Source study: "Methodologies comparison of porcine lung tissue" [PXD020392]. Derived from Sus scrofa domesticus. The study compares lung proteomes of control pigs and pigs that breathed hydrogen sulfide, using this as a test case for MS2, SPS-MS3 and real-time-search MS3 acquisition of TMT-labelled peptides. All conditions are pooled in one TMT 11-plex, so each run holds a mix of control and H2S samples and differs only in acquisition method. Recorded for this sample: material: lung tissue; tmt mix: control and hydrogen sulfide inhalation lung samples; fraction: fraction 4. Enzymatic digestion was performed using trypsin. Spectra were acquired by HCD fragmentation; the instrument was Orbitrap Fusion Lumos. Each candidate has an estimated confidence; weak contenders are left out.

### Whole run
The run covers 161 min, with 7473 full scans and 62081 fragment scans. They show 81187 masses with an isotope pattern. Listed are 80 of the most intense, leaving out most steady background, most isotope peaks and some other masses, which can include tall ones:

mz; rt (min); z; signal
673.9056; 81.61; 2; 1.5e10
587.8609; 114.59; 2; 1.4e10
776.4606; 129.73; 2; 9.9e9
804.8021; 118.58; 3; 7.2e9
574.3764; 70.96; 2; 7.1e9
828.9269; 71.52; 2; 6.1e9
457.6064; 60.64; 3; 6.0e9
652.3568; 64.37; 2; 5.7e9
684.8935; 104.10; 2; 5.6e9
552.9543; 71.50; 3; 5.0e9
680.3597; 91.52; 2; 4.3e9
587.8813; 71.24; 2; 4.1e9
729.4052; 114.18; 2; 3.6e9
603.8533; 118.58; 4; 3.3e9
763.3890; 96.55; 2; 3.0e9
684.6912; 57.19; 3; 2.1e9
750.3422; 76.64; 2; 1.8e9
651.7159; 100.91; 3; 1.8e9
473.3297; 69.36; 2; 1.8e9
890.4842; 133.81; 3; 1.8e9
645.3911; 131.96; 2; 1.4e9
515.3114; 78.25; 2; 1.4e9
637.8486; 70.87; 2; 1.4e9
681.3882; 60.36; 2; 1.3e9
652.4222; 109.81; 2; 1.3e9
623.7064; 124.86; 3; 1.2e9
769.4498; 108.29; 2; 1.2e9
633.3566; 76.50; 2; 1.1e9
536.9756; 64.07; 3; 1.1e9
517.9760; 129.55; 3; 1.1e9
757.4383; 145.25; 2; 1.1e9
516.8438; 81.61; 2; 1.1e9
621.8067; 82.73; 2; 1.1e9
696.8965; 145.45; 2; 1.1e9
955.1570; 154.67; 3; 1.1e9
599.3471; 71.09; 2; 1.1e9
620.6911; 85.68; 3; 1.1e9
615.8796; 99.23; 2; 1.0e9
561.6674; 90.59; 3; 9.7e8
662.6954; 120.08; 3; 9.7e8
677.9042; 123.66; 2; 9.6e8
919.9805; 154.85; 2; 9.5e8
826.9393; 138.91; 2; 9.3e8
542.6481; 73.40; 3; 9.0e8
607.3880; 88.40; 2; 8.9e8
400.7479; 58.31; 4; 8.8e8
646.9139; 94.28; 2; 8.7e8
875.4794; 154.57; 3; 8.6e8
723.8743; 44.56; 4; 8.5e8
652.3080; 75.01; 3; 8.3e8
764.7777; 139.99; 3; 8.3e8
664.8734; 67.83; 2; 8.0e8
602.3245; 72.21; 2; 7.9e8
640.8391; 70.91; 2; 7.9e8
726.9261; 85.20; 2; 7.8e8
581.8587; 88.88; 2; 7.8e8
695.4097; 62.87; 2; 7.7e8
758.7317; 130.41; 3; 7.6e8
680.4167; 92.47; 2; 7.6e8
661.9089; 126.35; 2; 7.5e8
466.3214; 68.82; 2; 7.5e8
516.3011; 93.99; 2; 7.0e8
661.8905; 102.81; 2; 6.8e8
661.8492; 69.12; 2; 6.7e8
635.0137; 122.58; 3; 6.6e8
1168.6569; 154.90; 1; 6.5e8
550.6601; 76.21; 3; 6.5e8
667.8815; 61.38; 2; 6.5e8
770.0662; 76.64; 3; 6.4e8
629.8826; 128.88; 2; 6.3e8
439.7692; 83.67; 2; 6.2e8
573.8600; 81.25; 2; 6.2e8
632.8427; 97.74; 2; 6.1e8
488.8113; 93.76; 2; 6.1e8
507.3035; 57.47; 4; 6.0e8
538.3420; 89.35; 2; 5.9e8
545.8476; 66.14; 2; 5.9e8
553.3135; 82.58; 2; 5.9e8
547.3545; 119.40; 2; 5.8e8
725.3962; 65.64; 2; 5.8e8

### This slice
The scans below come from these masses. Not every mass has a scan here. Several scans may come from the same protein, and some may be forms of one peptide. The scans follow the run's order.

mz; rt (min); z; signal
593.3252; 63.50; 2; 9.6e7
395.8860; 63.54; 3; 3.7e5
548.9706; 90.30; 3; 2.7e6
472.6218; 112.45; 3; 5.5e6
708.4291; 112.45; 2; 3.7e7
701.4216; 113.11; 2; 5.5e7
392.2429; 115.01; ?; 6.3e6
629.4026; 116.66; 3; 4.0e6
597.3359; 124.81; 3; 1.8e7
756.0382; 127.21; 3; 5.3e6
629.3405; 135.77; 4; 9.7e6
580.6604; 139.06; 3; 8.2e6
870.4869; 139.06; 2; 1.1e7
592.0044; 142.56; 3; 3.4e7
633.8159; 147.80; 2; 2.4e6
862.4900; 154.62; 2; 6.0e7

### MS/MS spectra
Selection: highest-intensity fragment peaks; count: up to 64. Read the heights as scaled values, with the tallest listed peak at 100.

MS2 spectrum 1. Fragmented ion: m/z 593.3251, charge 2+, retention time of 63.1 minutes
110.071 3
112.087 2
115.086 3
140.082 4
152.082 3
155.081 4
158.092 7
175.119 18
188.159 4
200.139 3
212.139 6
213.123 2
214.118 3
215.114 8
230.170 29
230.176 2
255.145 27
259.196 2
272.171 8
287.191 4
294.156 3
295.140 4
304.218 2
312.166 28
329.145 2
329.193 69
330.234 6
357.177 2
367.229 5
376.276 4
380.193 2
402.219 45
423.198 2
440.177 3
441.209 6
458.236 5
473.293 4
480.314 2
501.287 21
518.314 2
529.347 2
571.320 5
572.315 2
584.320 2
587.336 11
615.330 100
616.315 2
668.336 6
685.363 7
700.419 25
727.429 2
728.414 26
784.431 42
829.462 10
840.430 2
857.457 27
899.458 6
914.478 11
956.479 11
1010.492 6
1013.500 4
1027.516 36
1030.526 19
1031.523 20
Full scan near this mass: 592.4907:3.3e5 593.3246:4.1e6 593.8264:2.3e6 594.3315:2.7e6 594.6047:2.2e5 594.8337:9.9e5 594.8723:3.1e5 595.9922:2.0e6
Assignments: imm(R-NH3) = 112.087 | internal-GP = 155.081 | y1-NH3 = 158.092 | y1 = 175.119 | internal-VN = 214.118 | intact tag = 230.170 | y2-NH3 = 255.145 | a1 = 259.196 | y2 = 272.171 | b1 = 287.191 | y3-NH3 = 312.166 | internal-DVN = 329.145 | y3 = 329.193 | internal-NIE = 357.177 | b2 = 402.219 | y4-NH3 = 441.209 | y4 = 458.236 | a3 = 473.293 | b3 = 501.287 | y5 = 571.320 | parent-H2O++ = 584.320 | a4 = 587.336 | b4 = 615.330 | y6-NH3 = 668.336 | y6 = 685.363 | a5 = 700.419 | b5 = 728.414 | y7 = 784.431 | a6 = 829.462 | b6-NH3 = 840.430 | b6 = 857.457 | y8 = 899.458 | b7 = 914.478
Shortlist:
1. (tmt)-GDVNIEGPR (0.99)

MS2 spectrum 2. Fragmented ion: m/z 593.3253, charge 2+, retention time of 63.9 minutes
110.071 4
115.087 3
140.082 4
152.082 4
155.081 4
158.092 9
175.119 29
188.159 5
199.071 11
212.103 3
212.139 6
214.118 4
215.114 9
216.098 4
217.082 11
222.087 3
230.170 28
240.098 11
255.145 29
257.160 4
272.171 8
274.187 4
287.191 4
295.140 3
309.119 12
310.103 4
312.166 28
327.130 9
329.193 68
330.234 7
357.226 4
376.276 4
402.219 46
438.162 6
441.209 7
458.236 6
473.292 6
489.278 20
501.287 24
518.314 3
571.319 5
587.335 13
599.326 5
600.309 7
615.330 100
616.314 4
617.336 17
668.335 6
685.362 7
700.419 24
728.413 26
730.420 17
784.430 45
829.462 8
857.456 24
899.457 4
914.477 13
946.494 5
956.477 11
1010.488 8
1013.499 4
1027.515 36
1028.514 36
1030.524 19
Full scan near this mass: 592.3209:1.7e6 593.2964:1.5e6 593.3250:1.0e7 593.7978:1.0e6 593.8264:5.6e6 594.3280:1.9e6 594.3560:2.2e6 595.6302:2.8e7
Same precursor as scan 1. The peaks in common include scan 1's y1, y2, y3, y4, y5, y6, y7 and y8.
Assignments: internal-GP = 155.081 | y1-NH3 = 158.092 | y1 = 175.119 | internal-VN = 214.118 | intact tag = 230.170 | y2-NH3 = 255.145 | y2 = 272.171 | b1 = 287.191 | y3-NH3 = 312.166 | y3 = 329.193 | b2 = 402.219 | y4-NH3 = 441.209 | y4 = 458.236 | a3 = 473.292 | b3 = 501.287 | y5 = 571.319 | a4 = 587.335 | b4 = 615.330 | y6-NH3 = 668.335 | y6 = 685.362 | a5 = 700.419 | b5 = 728.413 | y7 = 784.430 | a6 = 829.462 | b6 = 857.456 | y8 = 899.457 | b7 = 914.477
Shortlist:
1. (tmt)-GDVNIEGPR (0.99)

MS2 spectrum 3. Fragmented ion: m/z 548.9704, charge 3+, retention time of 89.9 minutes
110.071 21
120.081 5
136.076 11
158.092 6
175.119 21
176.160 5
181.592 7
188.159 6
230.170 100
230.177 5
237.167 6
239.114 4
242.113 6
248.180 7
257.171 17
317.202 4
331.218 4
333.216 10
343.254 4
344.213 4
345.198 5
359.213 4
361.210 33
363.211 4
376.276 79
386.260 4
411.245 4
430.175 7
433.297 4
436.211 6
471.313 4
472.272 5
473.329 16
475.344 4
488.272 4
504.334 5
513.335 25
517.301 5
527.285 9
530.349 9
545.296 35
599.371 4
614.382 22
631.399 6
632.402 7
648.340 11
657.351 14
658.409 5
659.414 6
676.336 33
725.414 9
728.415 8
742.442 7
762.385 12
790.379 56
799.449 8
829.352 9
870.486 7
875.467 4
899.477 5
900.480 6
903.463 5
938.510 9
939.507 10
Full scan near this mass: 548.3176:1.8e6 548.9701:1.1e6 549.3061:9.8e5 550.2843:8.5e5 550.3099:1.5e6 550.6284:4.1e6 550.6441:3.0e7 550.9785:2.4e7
Assignments: imm(H) = 110.071 | intact tag = 230.170 | internal-TH = 239.114 | y2++ = 257.171 | a1 = 333.216 | b1 = 361.210 | y4-NH3++ = 363.211 | y1 = 376.276 | internal-PSMN = 430.175 | y2 = 513.335 | a3 = 517.301 | b3-H2O = 527.285 | b3 = 545.296 | y3 = 614.382 | a4 = 648.340 | b4 = 676.336 | y4-NH3 = 725.414 | y4 = 742.442 | a5 = 762.385 | b5 = 790.379 | a6 = 875.467 | b6 = 903.463
Shortlist:
1. (tmt)-MPSMNIQTHK(tmt) (0.99)

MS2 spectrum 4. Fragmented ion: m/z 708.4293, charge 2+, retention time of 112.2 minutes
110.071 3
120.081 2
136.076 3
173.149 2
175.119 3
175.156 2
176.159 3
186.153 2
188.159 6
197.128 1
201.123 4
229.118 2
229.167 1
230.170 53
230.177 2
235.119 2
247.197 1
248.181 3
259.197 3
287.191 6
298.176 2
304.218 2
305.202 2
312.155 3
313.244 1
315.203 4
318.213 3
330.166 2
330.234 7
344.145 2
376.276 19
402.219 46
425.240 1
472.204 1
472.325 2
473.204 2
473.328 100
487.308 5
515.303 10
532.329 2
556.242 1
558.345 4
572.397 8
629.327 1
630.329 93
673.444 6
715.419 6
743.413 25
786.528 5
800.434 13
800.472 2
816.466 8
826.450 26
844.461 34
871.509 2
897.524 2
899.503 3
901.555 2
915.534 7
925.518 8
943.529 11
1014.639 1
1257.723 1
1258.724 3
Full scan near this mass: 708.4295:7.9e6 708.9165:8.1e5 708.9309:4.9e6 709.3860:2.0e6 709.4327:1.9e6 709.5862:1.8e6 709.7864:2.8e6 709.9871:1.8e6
Assignments: internal-VP = 197.128 | internal-TV = 201.123 | internal-DI = 229.118 | intact tag = 230.170 | a1 = 259.197 | b1 = 287.191 | internal-TVP = 298.176 | internal-DIT-H2O = 312.155 | internal-DIT = 330.166 | internal-DID = 344.145 | y1 = 376.276 | b2 = 402.219 | y2 = 473.328 | a3 = 487.308 | b3 = 515.303 | y3 = 572.397 | b4 = 630.329 | y4 = 673.444 | a5 = 715.419 | b5 = 743.413 | y5 = 786.528 | a6 = 816.466 | b6-H2O = 826.450 | b6 = 844.461 | y6 = 901.555 | a7 = 915.534 | b7-H2O = 925.518 | b7 = 943.529 | y7 = 1014.639
Shortlist:
1. (tmt)-GDIDITVPK(tmt) (0.99)

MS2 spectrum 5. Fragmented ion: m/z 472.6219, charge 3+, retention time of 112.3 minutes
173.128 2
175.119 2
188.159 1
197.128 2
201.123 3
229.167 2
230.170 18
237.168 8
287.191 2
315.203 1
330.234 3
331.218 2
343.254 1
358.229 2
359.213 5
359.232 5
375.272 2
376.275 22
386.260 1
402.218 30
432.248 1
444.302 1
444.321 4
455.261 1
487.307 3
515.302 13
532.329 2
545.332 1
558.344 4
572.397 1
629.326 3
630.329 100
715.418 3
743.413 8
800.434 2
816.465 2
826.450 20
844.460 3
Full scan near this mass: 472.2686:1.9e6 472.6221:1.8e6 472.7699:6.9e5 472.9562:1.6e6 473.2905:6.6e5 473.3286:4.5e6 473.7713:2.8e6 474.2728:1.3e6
The same neutral mass as scan 4, in a different charge state and at about the same time. Shared peaks include scan 4's b1, b2, b3, b4, b5, b6, y1 and y3.
Assignments: internal-TV-CO = 173.128 | internal-VP = 197.128 | internal-TV = 201.123 | intact tag = 230.170 | y2++ = 237.168 | b1 = 287.191 | y1 = 376.275 | b2 = 402.218 | a3 = 487.307 | b3 = 515.302 | y3 = 572.397 | b4 = 630.329 | a5 = 715.418 | b5 = 743.413 | a6 = 816.465 | b6-H2O = 826.450 | b6 = 844.460
Shortlist:
1. (tmt)-GDIDITVPK(tmt) (0.99)

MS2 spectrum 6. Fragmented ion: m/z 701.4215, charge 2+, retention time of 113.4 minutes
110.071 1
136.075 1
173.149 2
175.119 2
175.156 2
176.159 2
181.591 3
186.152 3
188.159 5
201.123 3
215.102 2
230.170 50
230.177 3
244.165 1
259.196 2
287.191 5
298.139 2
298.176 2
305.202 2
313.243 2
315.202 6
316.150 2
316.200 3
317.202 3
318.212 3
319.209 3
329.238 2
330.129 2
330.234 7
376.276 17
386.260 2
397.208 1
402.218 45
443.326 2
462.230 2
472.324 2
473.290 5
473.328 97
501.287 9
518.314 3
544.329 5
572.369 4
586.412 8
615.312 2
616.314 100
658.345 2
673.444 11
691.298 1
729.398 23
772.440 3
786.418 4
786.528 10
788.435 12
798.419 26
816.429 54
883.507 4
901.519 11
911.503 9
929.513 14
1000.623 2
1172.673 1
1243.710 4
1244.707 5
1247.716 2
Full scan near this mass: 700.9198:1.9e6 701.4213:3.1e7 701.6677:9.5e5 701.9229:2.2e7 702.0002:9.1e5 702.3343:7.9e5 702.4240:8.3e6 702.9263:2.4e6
Assignments: internal-IS = 201.123 | internal-DV = 215.102 | intact tag = 230.170 | a1 = 259.196 | b1 = 287.191 | internal-DIS-H2O = 298.139 | internal-SLP = 298.176 | internal-DIS = 316.150 | internal-DVD = 330.129 | y1 = 376.276 | b2 = 402.218 | a3 = 473.290 | y2 = 473.328 | b3 = 501.287 | y3 = 586.412 | b4 = 616.314 | y4 = 673.444 | b5 = 729.398 | y5 = 786.528 | a6 = 788.435 | b6-H2O = 798.419 | b6 = 816.429 | a7 = 901.519 | b7-H2O = 911.503 | b7 = 929.513 | y7 = 1000.623
Shortlist:
1. (tmt)-GDVDISLPK(tmt) (0.50)
2. (tmt)-GDVDLSLPK(tmt) (0.50)
I/L variants: identical fragment masses.

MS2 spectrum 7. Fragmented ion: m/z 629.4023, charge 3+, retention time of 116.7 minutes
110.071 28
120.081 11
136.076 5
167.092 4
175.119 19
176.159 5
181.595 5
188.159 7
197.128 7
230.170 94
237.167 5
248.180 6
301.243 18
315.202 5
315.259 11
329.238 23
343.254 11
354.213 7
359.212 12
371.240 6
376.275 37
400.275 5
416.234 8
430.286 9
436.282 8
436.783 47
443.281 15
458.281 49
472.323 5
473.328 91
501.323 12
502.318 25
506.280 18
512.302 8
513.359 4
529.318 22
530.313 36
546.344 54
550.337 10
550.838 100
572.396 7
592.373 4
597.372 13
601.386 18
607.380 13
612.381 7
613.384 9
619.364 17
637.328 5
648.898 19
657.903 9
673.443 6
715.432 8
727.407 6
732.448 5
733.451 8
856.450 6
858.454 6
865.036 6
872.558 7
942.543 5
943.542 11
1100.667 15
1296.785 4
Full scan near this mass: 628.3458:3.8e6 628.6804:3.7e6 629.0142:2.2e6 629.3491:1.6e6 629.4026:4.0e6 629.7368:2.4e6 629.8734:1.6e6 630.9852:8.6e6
Relative to scan 4, the neutral mass is about 470.34 Da heavier. Shared peaks include scan 4's y1, y2, y3 and y4. Moved by the same mass: that scan's b2 to 872.558 (b4 here), b4 to 1100.667 (b6 here).
Assignments: intact tag = 230.170 | y2++ = 237.167 | a1 = 315.259 | b1 = 343.254 | y1 = 376.275 | b4++ = 436.783 | y2 = 473.328 | internal-K(tmt)GD = 530.313 | b6++ = 550.838 | y3 = 572.396 | b7++ = 607.380 | b8-H2O++ = 648.898 | b8++ = 657.903 | y4 = 673.443 | b4 = 872.558 | b6 = 1100.667 | b8-H2O = 1296.785
Shortlist:
1. (tmt)-IK(tmt)GDIDITVPK(tmt) (0.99)
Looks chimeric with: (tmt)-EFLLTGHEDLQPVR, 3+, precursor 628.35. Ions: y1 = 175.119 | y3 = 371.240 | b2 = 506.280 | y5 = 612.381 | b3 = 619.364 | y6 = 727.407 | b4 = 732.448 | y7 = 856.450

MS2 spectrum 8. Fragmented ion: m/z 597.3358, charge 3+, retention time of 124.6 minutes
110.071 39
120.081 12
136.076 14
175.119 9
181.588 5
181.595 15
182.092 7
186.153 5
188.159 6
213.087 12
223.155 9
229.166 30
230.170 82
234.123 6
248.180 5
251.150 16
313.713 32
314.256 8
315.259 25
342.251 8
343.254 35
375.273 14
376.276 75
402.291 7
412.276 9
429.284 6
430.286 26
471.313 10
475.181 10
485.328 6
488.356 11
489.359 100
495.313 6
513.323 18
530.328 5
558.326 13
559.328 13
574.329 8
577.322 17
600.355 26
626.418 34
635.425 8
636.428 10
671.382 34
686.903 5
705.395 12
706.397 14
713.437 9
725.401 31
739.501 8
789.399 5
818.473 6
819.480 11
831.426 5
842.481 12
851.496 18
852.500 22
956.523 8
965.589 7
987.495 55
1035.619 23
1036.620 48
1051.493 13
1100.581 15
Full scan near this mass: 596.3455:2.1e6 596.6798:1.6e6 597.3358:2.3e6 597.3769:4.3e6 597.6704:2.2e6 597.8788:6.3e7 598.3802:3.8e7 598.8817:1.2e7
Assignments: imm(H) = 110.071 | imm(F) = 120.081 | intact tag = 230.170 | y3++ = 313.713 | a1 = 315.259 | b1 = 343.254 | y1 = 376.276 | a2 = 402.291 | b2-H2O = 412.276 | b2 = 430.286 | internal-PDFD = 475.181 | y2 = 489.359 | b3-CH4SO = 513.323 | b3 = 577.322 | y3 = 626.418 | b5-CH4SO = 725.401 | y4 = 739.501 | b5 = 789.399 | b7-CH4SO = 987.495 | b7 = 1051.493 | b8-CH4SO = 1100.581
Shortlist:
1. (tmt)-ISM(ox)PDFDLHLK(tmt) (0.99)

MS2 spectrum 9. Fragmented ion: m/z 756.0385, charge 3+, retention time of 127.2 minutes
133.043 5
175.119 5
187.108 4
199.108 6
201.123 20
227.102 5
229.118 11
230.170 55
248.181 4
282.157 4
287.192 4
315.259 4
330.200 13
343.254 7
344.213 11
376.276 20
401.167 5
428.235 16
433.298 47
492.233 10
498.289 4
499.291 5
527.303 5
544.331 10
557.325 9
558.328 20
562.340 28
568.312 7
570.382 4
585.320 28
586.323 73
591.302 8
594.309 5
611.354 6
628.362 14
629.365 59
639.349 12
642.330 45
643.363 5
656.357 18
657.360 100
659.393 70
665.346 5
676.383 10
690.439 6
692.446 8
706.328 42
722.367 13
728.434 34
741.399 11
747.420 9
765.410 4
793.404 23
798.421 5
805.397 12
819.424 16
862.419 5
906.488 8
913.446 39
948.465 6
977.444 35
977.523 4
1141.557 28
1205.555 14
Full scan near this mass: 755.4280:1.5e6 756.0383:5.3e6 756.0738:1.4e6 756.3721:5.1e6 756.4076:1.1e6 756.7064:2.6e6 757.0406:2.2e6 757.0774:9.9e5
Assignments: imm(C(cam)) = 133.043 | intact tag = 230.170 | y4++ = 330.200 | y1 = 376.276 | internal-GDID = 401.167 | b2-CH4SO = 428.235 | y2 = 433.298 | b2 = 492.233 | b3-CH4SO = 527.303 | y3-H2O = 544.331 | y3 = 562.340 | b3 = 591.302 | b4-CH4SO = 642.330 | y4 = 659.393 | b4 = 706.328 | b5-CH4SO = 741.399 | b6-CH4SO = 798.421 | b5 = 805.397 | y5 = 819.424 | b6 = 862.419 | b7-CH4SO = 913.446 | y6 = 948.465 | b7 = 977.444 | b9-CH4SO = 1141.557 | b9 = 1205.555
Shortlist:
1. (tmt)-M(ox)DVDVGDIDIEC(cam)PEGK(tmt) (0.99)

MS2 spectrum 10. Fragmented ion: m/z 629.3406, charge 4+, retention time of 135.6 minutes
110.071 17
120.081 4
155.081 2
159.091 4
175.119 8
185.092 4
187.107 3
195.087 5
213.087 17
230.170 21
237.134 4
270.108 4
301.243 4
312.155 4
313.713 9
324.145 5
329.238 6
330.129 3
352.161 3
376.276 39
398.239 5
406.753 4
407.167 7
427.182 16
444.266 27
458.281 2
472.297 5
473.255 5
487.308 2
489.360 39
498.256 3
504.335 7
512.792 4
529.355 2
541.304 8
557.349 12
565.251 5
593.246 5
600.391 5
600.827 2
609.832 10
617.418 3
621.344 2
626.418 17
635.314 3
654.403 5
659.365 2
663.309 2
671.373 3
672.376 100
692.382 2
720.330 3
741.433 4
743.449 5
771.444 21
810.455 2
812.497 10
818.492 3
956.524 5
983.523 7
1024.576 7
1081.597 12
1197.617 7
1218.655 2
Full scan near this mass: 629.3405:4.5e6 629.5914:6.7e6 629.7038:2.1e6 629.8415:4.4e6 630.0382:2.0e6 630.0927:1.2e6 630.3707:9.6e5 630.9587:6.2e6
Assignments: imm(H) = 110.071 | internal-GP = 155.081 | imm(W) = 159.091 | internal-PD-CO = 185.092 | internal-HG = 195.087 | internal-PD = 213.087 | intact tag = 230.170 | internal-VH = 237.134 | internal-GPD = 270.108 | a1 = 301.243 | internal-DVP = 312.155 | y3++ = 313.713 | internal-WH = 324.145 | b1 = 329.238 | internal-DVD = 330.129 | internal-DVH = 352.161 | y1 = 376.276 | y4-NH3++ = 398.239 | y4++ = 406.753 | internal-HGPD = 407.167 | internal-DVPD = 427.182 | b2 = 444.266 | y2 = 489.360 | y6++ = 512.792 | a3 = 529.355 | y7++ = 541.304 | b3 = 557.349 | y8-H2O++ = 600.827 | y8++ = 609.832 | y3 = 626.418 | y9++ = 659.365 | internal-PDVDVH = 663.309 | b4 = 672.376 | a5 = 743.449 | b5 = 771.444 | y4 = 812.497 | b7 = 983.523 | y6 = 1024.576 | y7 = 1081.597 | b9 = 1197.617 | y8 = 1218.655
Shortlist:
1. (tmt)-VDIDVPDVDVHGPDWHLK(tmt) (0.99)

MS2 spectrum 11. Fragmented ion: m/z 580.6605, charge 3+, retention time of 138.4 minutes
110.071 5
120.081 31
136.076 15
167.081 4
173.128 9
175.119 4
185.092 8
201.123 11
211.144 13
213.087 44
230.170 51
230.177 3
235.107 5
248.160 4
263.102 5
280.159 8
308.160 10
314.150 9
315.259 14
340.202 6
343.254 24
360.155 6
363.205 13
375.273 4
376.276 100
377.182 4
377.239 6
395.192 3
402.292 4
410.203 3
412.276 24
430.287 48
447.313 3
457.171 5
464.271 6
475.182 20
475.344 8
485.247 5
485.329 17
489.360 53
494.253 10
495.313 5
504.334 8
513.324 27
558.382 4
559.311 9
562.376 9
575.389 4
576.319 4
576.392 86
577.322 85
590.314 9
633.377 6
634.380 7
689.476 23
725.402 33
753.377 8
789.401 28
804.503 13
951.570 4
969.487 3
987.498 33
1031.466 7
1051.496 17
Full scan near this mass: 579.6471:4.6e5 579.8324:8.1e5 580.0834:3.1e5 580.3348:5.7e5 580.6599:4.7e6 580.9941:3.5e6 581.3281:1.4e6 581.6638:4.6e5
Assignments: imm(F) = 120.081 | internal-LS-CO = 173.128 | internal-PD-CO = 185.092 | internal-LS = 201.123 | internal-PD = 213.087 | intact tag = 230.170 | internal-DF-CO = 235.107 | internal-DF = 263.102 | a1 = 315.259 | b1 = 343.254 | internal-PDF = 360.155 | y1 = 376.276 | a2 = 402.292 | b2-H2O = 412.276 | b2 = 430.287 | internal-PDFD = 475.182 | y2 = 489.360 | b3-CH4SO = 513.324 | y3-H2O = 558.382 | b3-H2O = 559.311 | y3 = 576.392 | b3 = 577.322 | y4 = 689.476 | b5-CH4SO = 725.402 | b5 = 789.401 | y5 = 804.503 | y6 = 951.570 | b7-CH4SO = 987.498 | b7 = 1051.496
Shortlist:
1. (tmt)-ISM(ox)PDFDLSLK(tmt) (0.99)

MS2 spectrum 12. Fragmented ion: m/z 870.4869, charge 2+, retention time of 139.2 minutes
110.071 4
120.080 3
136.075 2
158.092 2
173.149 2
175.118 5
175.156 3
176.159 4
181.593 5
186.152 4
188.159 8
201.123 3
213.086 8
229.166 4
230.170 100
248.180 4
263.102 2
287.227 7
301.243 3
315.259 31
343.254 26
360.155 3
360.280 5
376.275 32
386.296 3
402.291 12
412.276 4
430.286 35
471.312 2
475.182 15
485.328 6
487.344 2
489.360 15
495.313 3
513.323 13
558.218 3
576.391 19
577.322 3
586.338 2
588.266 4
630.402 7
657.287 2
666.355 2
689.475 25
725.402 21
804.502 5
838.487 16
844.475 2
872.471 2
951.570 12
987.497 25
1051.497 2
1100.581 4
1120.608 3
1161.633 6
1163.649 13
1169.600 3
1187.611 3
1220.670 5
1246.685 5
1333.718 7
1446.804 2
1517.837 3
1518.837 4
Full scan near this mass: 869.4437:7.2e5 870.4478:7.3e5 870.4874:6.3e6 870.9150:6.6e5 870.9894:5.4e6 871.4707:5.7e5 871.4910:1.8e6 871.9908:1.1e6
The same neutral mass as scan 11, in a different charge state. Shared peaks include that scan's b3, b7, y1, y2, y3, y4, y5 and y6.
Assignments: imm(F) = 120.080 | internal-LS = 201.123 | internal-PD = 213.086 | intact tag = 230.170 | internal-DF = 263.102 | a1 = 315.259 | b1 = 343.254 | internal-PDF = 360.155 | y1 = 376.275 | a2 = 402.291 | b2-H2O = 412.276 | b2 = 430.286 | internal-PDFD = 475.182 | y2 = 489.360 | b3-CH4SO = 513.323 | y3 = 576.391 | b3 = 577.322 | internal-PDFDL = 588.266 | y4 = 689.475 | b5-CH4SO = 725.402 | y5 = 804.502 | parent-CH4SO++ = 838.487 | b6-CH4SO = 872.471 | y6 = 951.570 | b7-CH4SO = 987.497 | b7 = 1051.497 | b8-CH4SO = 1100.581 | y8 = 1163.649 | b9-CH4SO = 1187.611 | y9-CH4SO = 1246.685 | y10-CH4SO = 1333.718
Shortlist:
1. (tmt)-ISM(ox)PDFDLSLK(tmt) (0.99)

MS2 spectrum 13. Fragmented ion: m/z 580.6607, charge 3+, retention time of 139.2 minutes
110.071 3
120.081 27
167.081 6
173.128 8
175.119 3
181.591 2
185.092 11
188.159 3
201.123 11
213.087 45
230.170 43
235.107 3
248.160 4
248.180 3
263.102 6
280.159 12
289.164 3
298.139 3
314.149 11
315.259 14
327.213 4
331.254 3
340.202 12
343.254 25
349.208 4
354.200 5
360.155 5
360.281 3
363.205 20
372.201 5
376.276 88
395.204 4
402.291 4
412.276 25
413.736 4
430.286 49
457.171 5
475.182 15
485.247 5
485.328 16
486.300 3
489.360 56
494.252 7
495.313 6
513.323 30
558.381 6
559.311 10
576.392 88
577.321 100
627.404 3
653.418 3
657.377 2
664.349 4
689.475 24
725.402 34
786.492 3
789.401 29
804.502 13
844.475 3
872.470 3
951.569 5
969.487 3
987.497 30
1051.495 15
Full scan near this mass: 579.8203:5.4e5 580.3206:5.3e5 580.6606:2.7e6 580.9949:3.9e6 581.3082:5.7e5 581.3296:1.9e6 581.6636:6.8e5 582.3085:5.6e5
The same precursor as scan 11. Shared peaks include scan 11's b5, b7, y1, y2, y3, y4, y5 and y6.
Assignments: imm(F) = 120.081 | internal-LS-CO = 173.128 | internal-PD-CO = 185.092 | internal-LS = 201.123 | internal-PD = 213.087 | intact tag = 230.170 | internal-DF-CO = 235.107 | internal-DF = 263.102 | a1 = 315.259 | b1 = 343.254 | internal-PDF = 360.155 | y1 = 376.276 | a2 = 402.291 | b2-H2O = 412.276 | b2 = 430.286 | internal-PDFD = 475.182 | y2 = 489.360 | b3-CH4SO = 513.323 | y3-H2O = 558.381 | b3-H2O = 559.311 | y3 = 576.392 | b3 = 577.321 | y4 = 689.475 | b5-CH4SO = 725.402 | y5-H2O = 786.492 | b5 = 789.401 | y5 = 804.502 | b6-CH4SO = 872.470 | y6 = 951.569 | b7-CH4SO = 987.497 | b7 = 1051.495
Shortlist:
1. (tmt)-ISM(ox)PDFDLSLK(tmt) (0.99)

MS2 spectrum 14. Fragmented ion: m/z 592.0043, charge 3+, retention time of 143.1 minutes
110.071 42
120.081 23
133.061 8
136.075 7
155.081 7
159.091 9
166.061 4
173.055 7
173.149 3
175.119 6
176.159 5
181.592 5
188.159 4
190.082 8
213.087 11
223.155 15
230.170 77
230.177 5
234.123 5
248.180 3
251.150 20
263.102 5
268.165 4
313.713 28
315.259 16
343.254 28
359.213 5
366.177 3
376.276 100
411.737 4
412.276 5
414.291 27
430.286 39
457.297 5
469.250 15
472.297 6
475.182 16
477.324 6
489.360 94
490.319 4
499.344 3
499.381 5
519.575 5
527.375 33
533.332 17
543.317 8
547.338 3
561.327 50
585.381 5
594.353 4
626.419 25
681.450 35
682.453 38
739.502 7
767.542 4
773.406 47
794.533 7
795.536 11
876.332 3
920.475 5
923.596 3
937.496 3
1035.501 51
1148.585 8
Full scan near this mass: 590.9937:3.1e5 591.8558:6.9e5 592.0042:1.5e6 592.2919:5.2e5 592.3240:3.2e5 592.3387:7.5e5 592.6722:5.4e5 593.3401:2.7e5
Against scan 8, this peptide measures about 15.99 Da lighter. Shared peaks include that scan's b1, b2, y1, y2, y3, y3++ and y4. Moved by the same mass: that scan's b3 to 561.327, b5 to 773.406, b7 to 1035.501.
Assignments: imm(H) = 110.071 | imm(F) = 120.081 | internal-PD = 213.087 | internal-LH-CO = 223.155 | intact tag = 230.170 | internal-LH = 251.150 | internal-DF = 263.102 | y3++ = 313.713 | a1 = 315.259 | b1 = 343.254 | internal-DLH = 366.177 | y1 = 376.276 | b2-H2O = 412.276 | b2 = 430.286 | internal-PDFD = 475.182 | y2 = 489.360 | a3 = 533.332 | b3-H2O = 543.317 | b3 = 561.327 | y3 = 626.419 | y4 = 739.502 | b5 = 773.406 | b6 = 920.475 | b7 = 1035.501 | b8 = 1148.585
Shortlist:
1. (tmt)-ISMPDFDLHLK(tmt) (0.99)

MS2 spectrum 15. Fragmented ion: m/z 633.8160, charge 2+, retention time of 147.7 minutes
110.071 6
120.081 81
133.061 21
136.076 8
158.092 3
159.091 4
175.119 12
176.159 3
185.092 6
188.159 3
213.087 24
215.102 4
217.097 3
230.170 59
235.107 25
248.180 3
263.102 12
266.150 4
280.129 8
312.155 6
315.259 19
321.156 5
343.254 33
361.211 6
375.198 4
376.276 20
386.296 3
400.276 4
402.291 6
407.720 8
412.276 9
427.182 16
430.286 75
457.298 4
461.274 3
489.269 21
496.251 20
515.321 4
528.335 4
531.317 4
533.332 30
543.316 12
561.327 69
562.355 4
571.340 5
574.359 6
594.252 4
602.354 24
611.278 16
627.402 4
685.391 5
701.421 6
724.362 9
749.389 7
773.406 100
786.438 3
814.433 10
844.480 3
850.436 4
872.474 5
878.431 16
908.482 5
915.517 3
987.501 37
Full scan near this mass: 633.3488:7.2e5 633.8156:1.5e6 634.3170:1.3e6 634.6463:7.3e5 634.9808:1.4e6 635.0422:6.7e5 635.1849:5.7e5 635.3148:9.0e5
Assignments: imm(F) = 120.081 | y1 = 133.061 | internal-PD-CO = 185.092 | internal-PD = 213.087 | internal-DV = 215.102 | intact tag = 230.170 | y2-NH3 = 263.102 | y2 = 280.129 | internal-PDV = 312.155 | a1 = 315.259 | b1 = 343.254 | a2 = 402.291 | b2-H2O = 412.276 | internal-PDVD = 427.182 | b2 = 430.286 | a3 = 533.332 | b3-H2O = 543.316 | b3 = 561.327 | b5 = 773.406 | a6 = 844.480 | b6 = 872.474 | b7 = 987.501
Shortlist:
1. (tmt)-ISMPDVDFN (0.99)

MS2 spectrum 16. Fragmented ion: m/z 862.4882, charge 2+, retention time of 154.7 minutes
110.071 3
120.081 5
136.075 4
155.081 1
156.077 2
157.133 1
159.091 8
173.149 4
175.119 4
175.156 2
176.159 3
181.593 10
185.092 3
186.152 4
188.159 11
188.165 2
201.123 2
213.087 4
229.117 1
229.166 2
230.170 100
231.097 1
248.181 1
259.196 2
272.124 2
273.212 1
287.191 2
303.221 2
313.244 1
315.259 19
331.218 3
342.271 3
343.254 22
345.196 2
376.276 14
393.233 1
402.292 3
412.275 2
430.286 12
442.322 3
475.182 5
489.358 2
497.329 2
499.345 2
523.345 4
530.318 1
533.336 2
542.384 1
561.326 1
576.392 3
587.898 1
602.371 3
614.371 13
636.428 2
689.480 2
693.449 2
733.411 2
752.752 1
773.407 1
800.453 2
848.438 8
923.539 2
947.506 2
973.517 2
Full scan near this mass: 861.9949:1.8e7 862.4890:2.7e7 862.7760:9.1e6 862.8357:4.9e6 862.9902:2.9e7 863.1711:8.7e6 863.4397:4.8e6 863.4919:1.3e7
Compared with scan 12, the neutral mass is about 16.00 Da lighter. Recurring here: scan 12's b1, b2, y1, y2, y3 and y4. Shifted by that mass: that scan's b3 to 561.326.
Assignments: imm(F) = 120.081 | intact tag = 230.170 | a1 = 315.259 | b1 = 343.254 | y1 = 376.276 | a2 = 402.292 | b2-H2O = 412.275 | b2 = 430.286 | internal-PDFD = 475.182 | y2 = 489.358 | a3 = 533.336 | b3 = 561.326 | y3 = 576.392 | y4 = 689.480 | b5 = 773.407
Shortlist:
1. (tmt)-ISMPDFDLSLK(tmt) (0.99)
Looks chimeric with: (tmt)-IVGDWTEGLFK(tmt), 2+, precursor 862.00. Ions: b2 = 442.322 | b3 = 499.345 | y2 = 523.345 | b4 = 614.371 | y3 = 636.428 | y4 = 693.449 | b5 = 800.453 | y6 = 923.539

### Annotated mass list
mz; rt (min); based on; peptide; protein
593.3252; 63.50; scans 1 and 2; (tmt)-GDVNIEGPR; AHNAK
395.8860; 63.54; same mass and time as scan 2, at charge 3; (tmt)-GDVNIEGPR; AHNAK
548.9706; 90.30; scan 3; (tmt)-MPSMNIQTHK(tmt); AHNAK
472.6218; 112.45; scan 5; (tmt)-GDIDITVPK(tmt); AHNAK
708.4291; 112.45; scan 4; (tmt)-GDIDITVPK(tmt); AHNAK
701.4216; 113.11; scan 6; (tmt)-GDVDISLPK(tmt) (I or L uncertain); AHNAK
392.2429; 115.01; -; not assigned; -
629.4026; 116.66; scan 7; (tmt)-IK(tmt)GDIDITVPK(tmt); AHNAK
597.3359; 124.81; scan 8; (tmt)-ISM(ox)PDFDLHLK(tmt); AHNAK
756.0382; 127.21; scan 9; (tmt)-M(ox)DVDVGDIDIEC(cam)PEGK(tmt); AHNAK
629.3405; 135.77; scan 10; (tmt)-VDIDVPDVDVHGPDWHLK(tmt); AHNAK
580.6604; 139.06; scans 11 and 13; (tmt)-ISM(ox)PDFDLSLK(tmt); AHNAK
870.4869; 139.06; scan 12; (tmt)-ISM(ox)PDFDLSLK(tmt); AHNAK
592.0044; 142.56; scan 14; (tmt)-ISMPDFDLHLK(tmt); AHNAK
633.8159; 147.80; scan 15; (tmt)-ISMPDVDFN; AHNAK
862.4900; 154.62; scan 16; (tmt)-ISMPDFDLSLK(tmt); AHNAK

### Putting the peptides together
- Scans 1, 2, 3, 4, 5, 6, 7, 8, 9, 10, 11, 12, 13, 14, 15 and 16: 10 peptides of AHNAK nucleoprotein (AHNAK, A0ABB5UP96). These scans cover residues 1696-1705, 1747-1762, 2238-2246, 2818-2828, 2834-2842, 3114-3131, 3611-3619, 4381-4391 and 4441-4451 of its 6127 residues.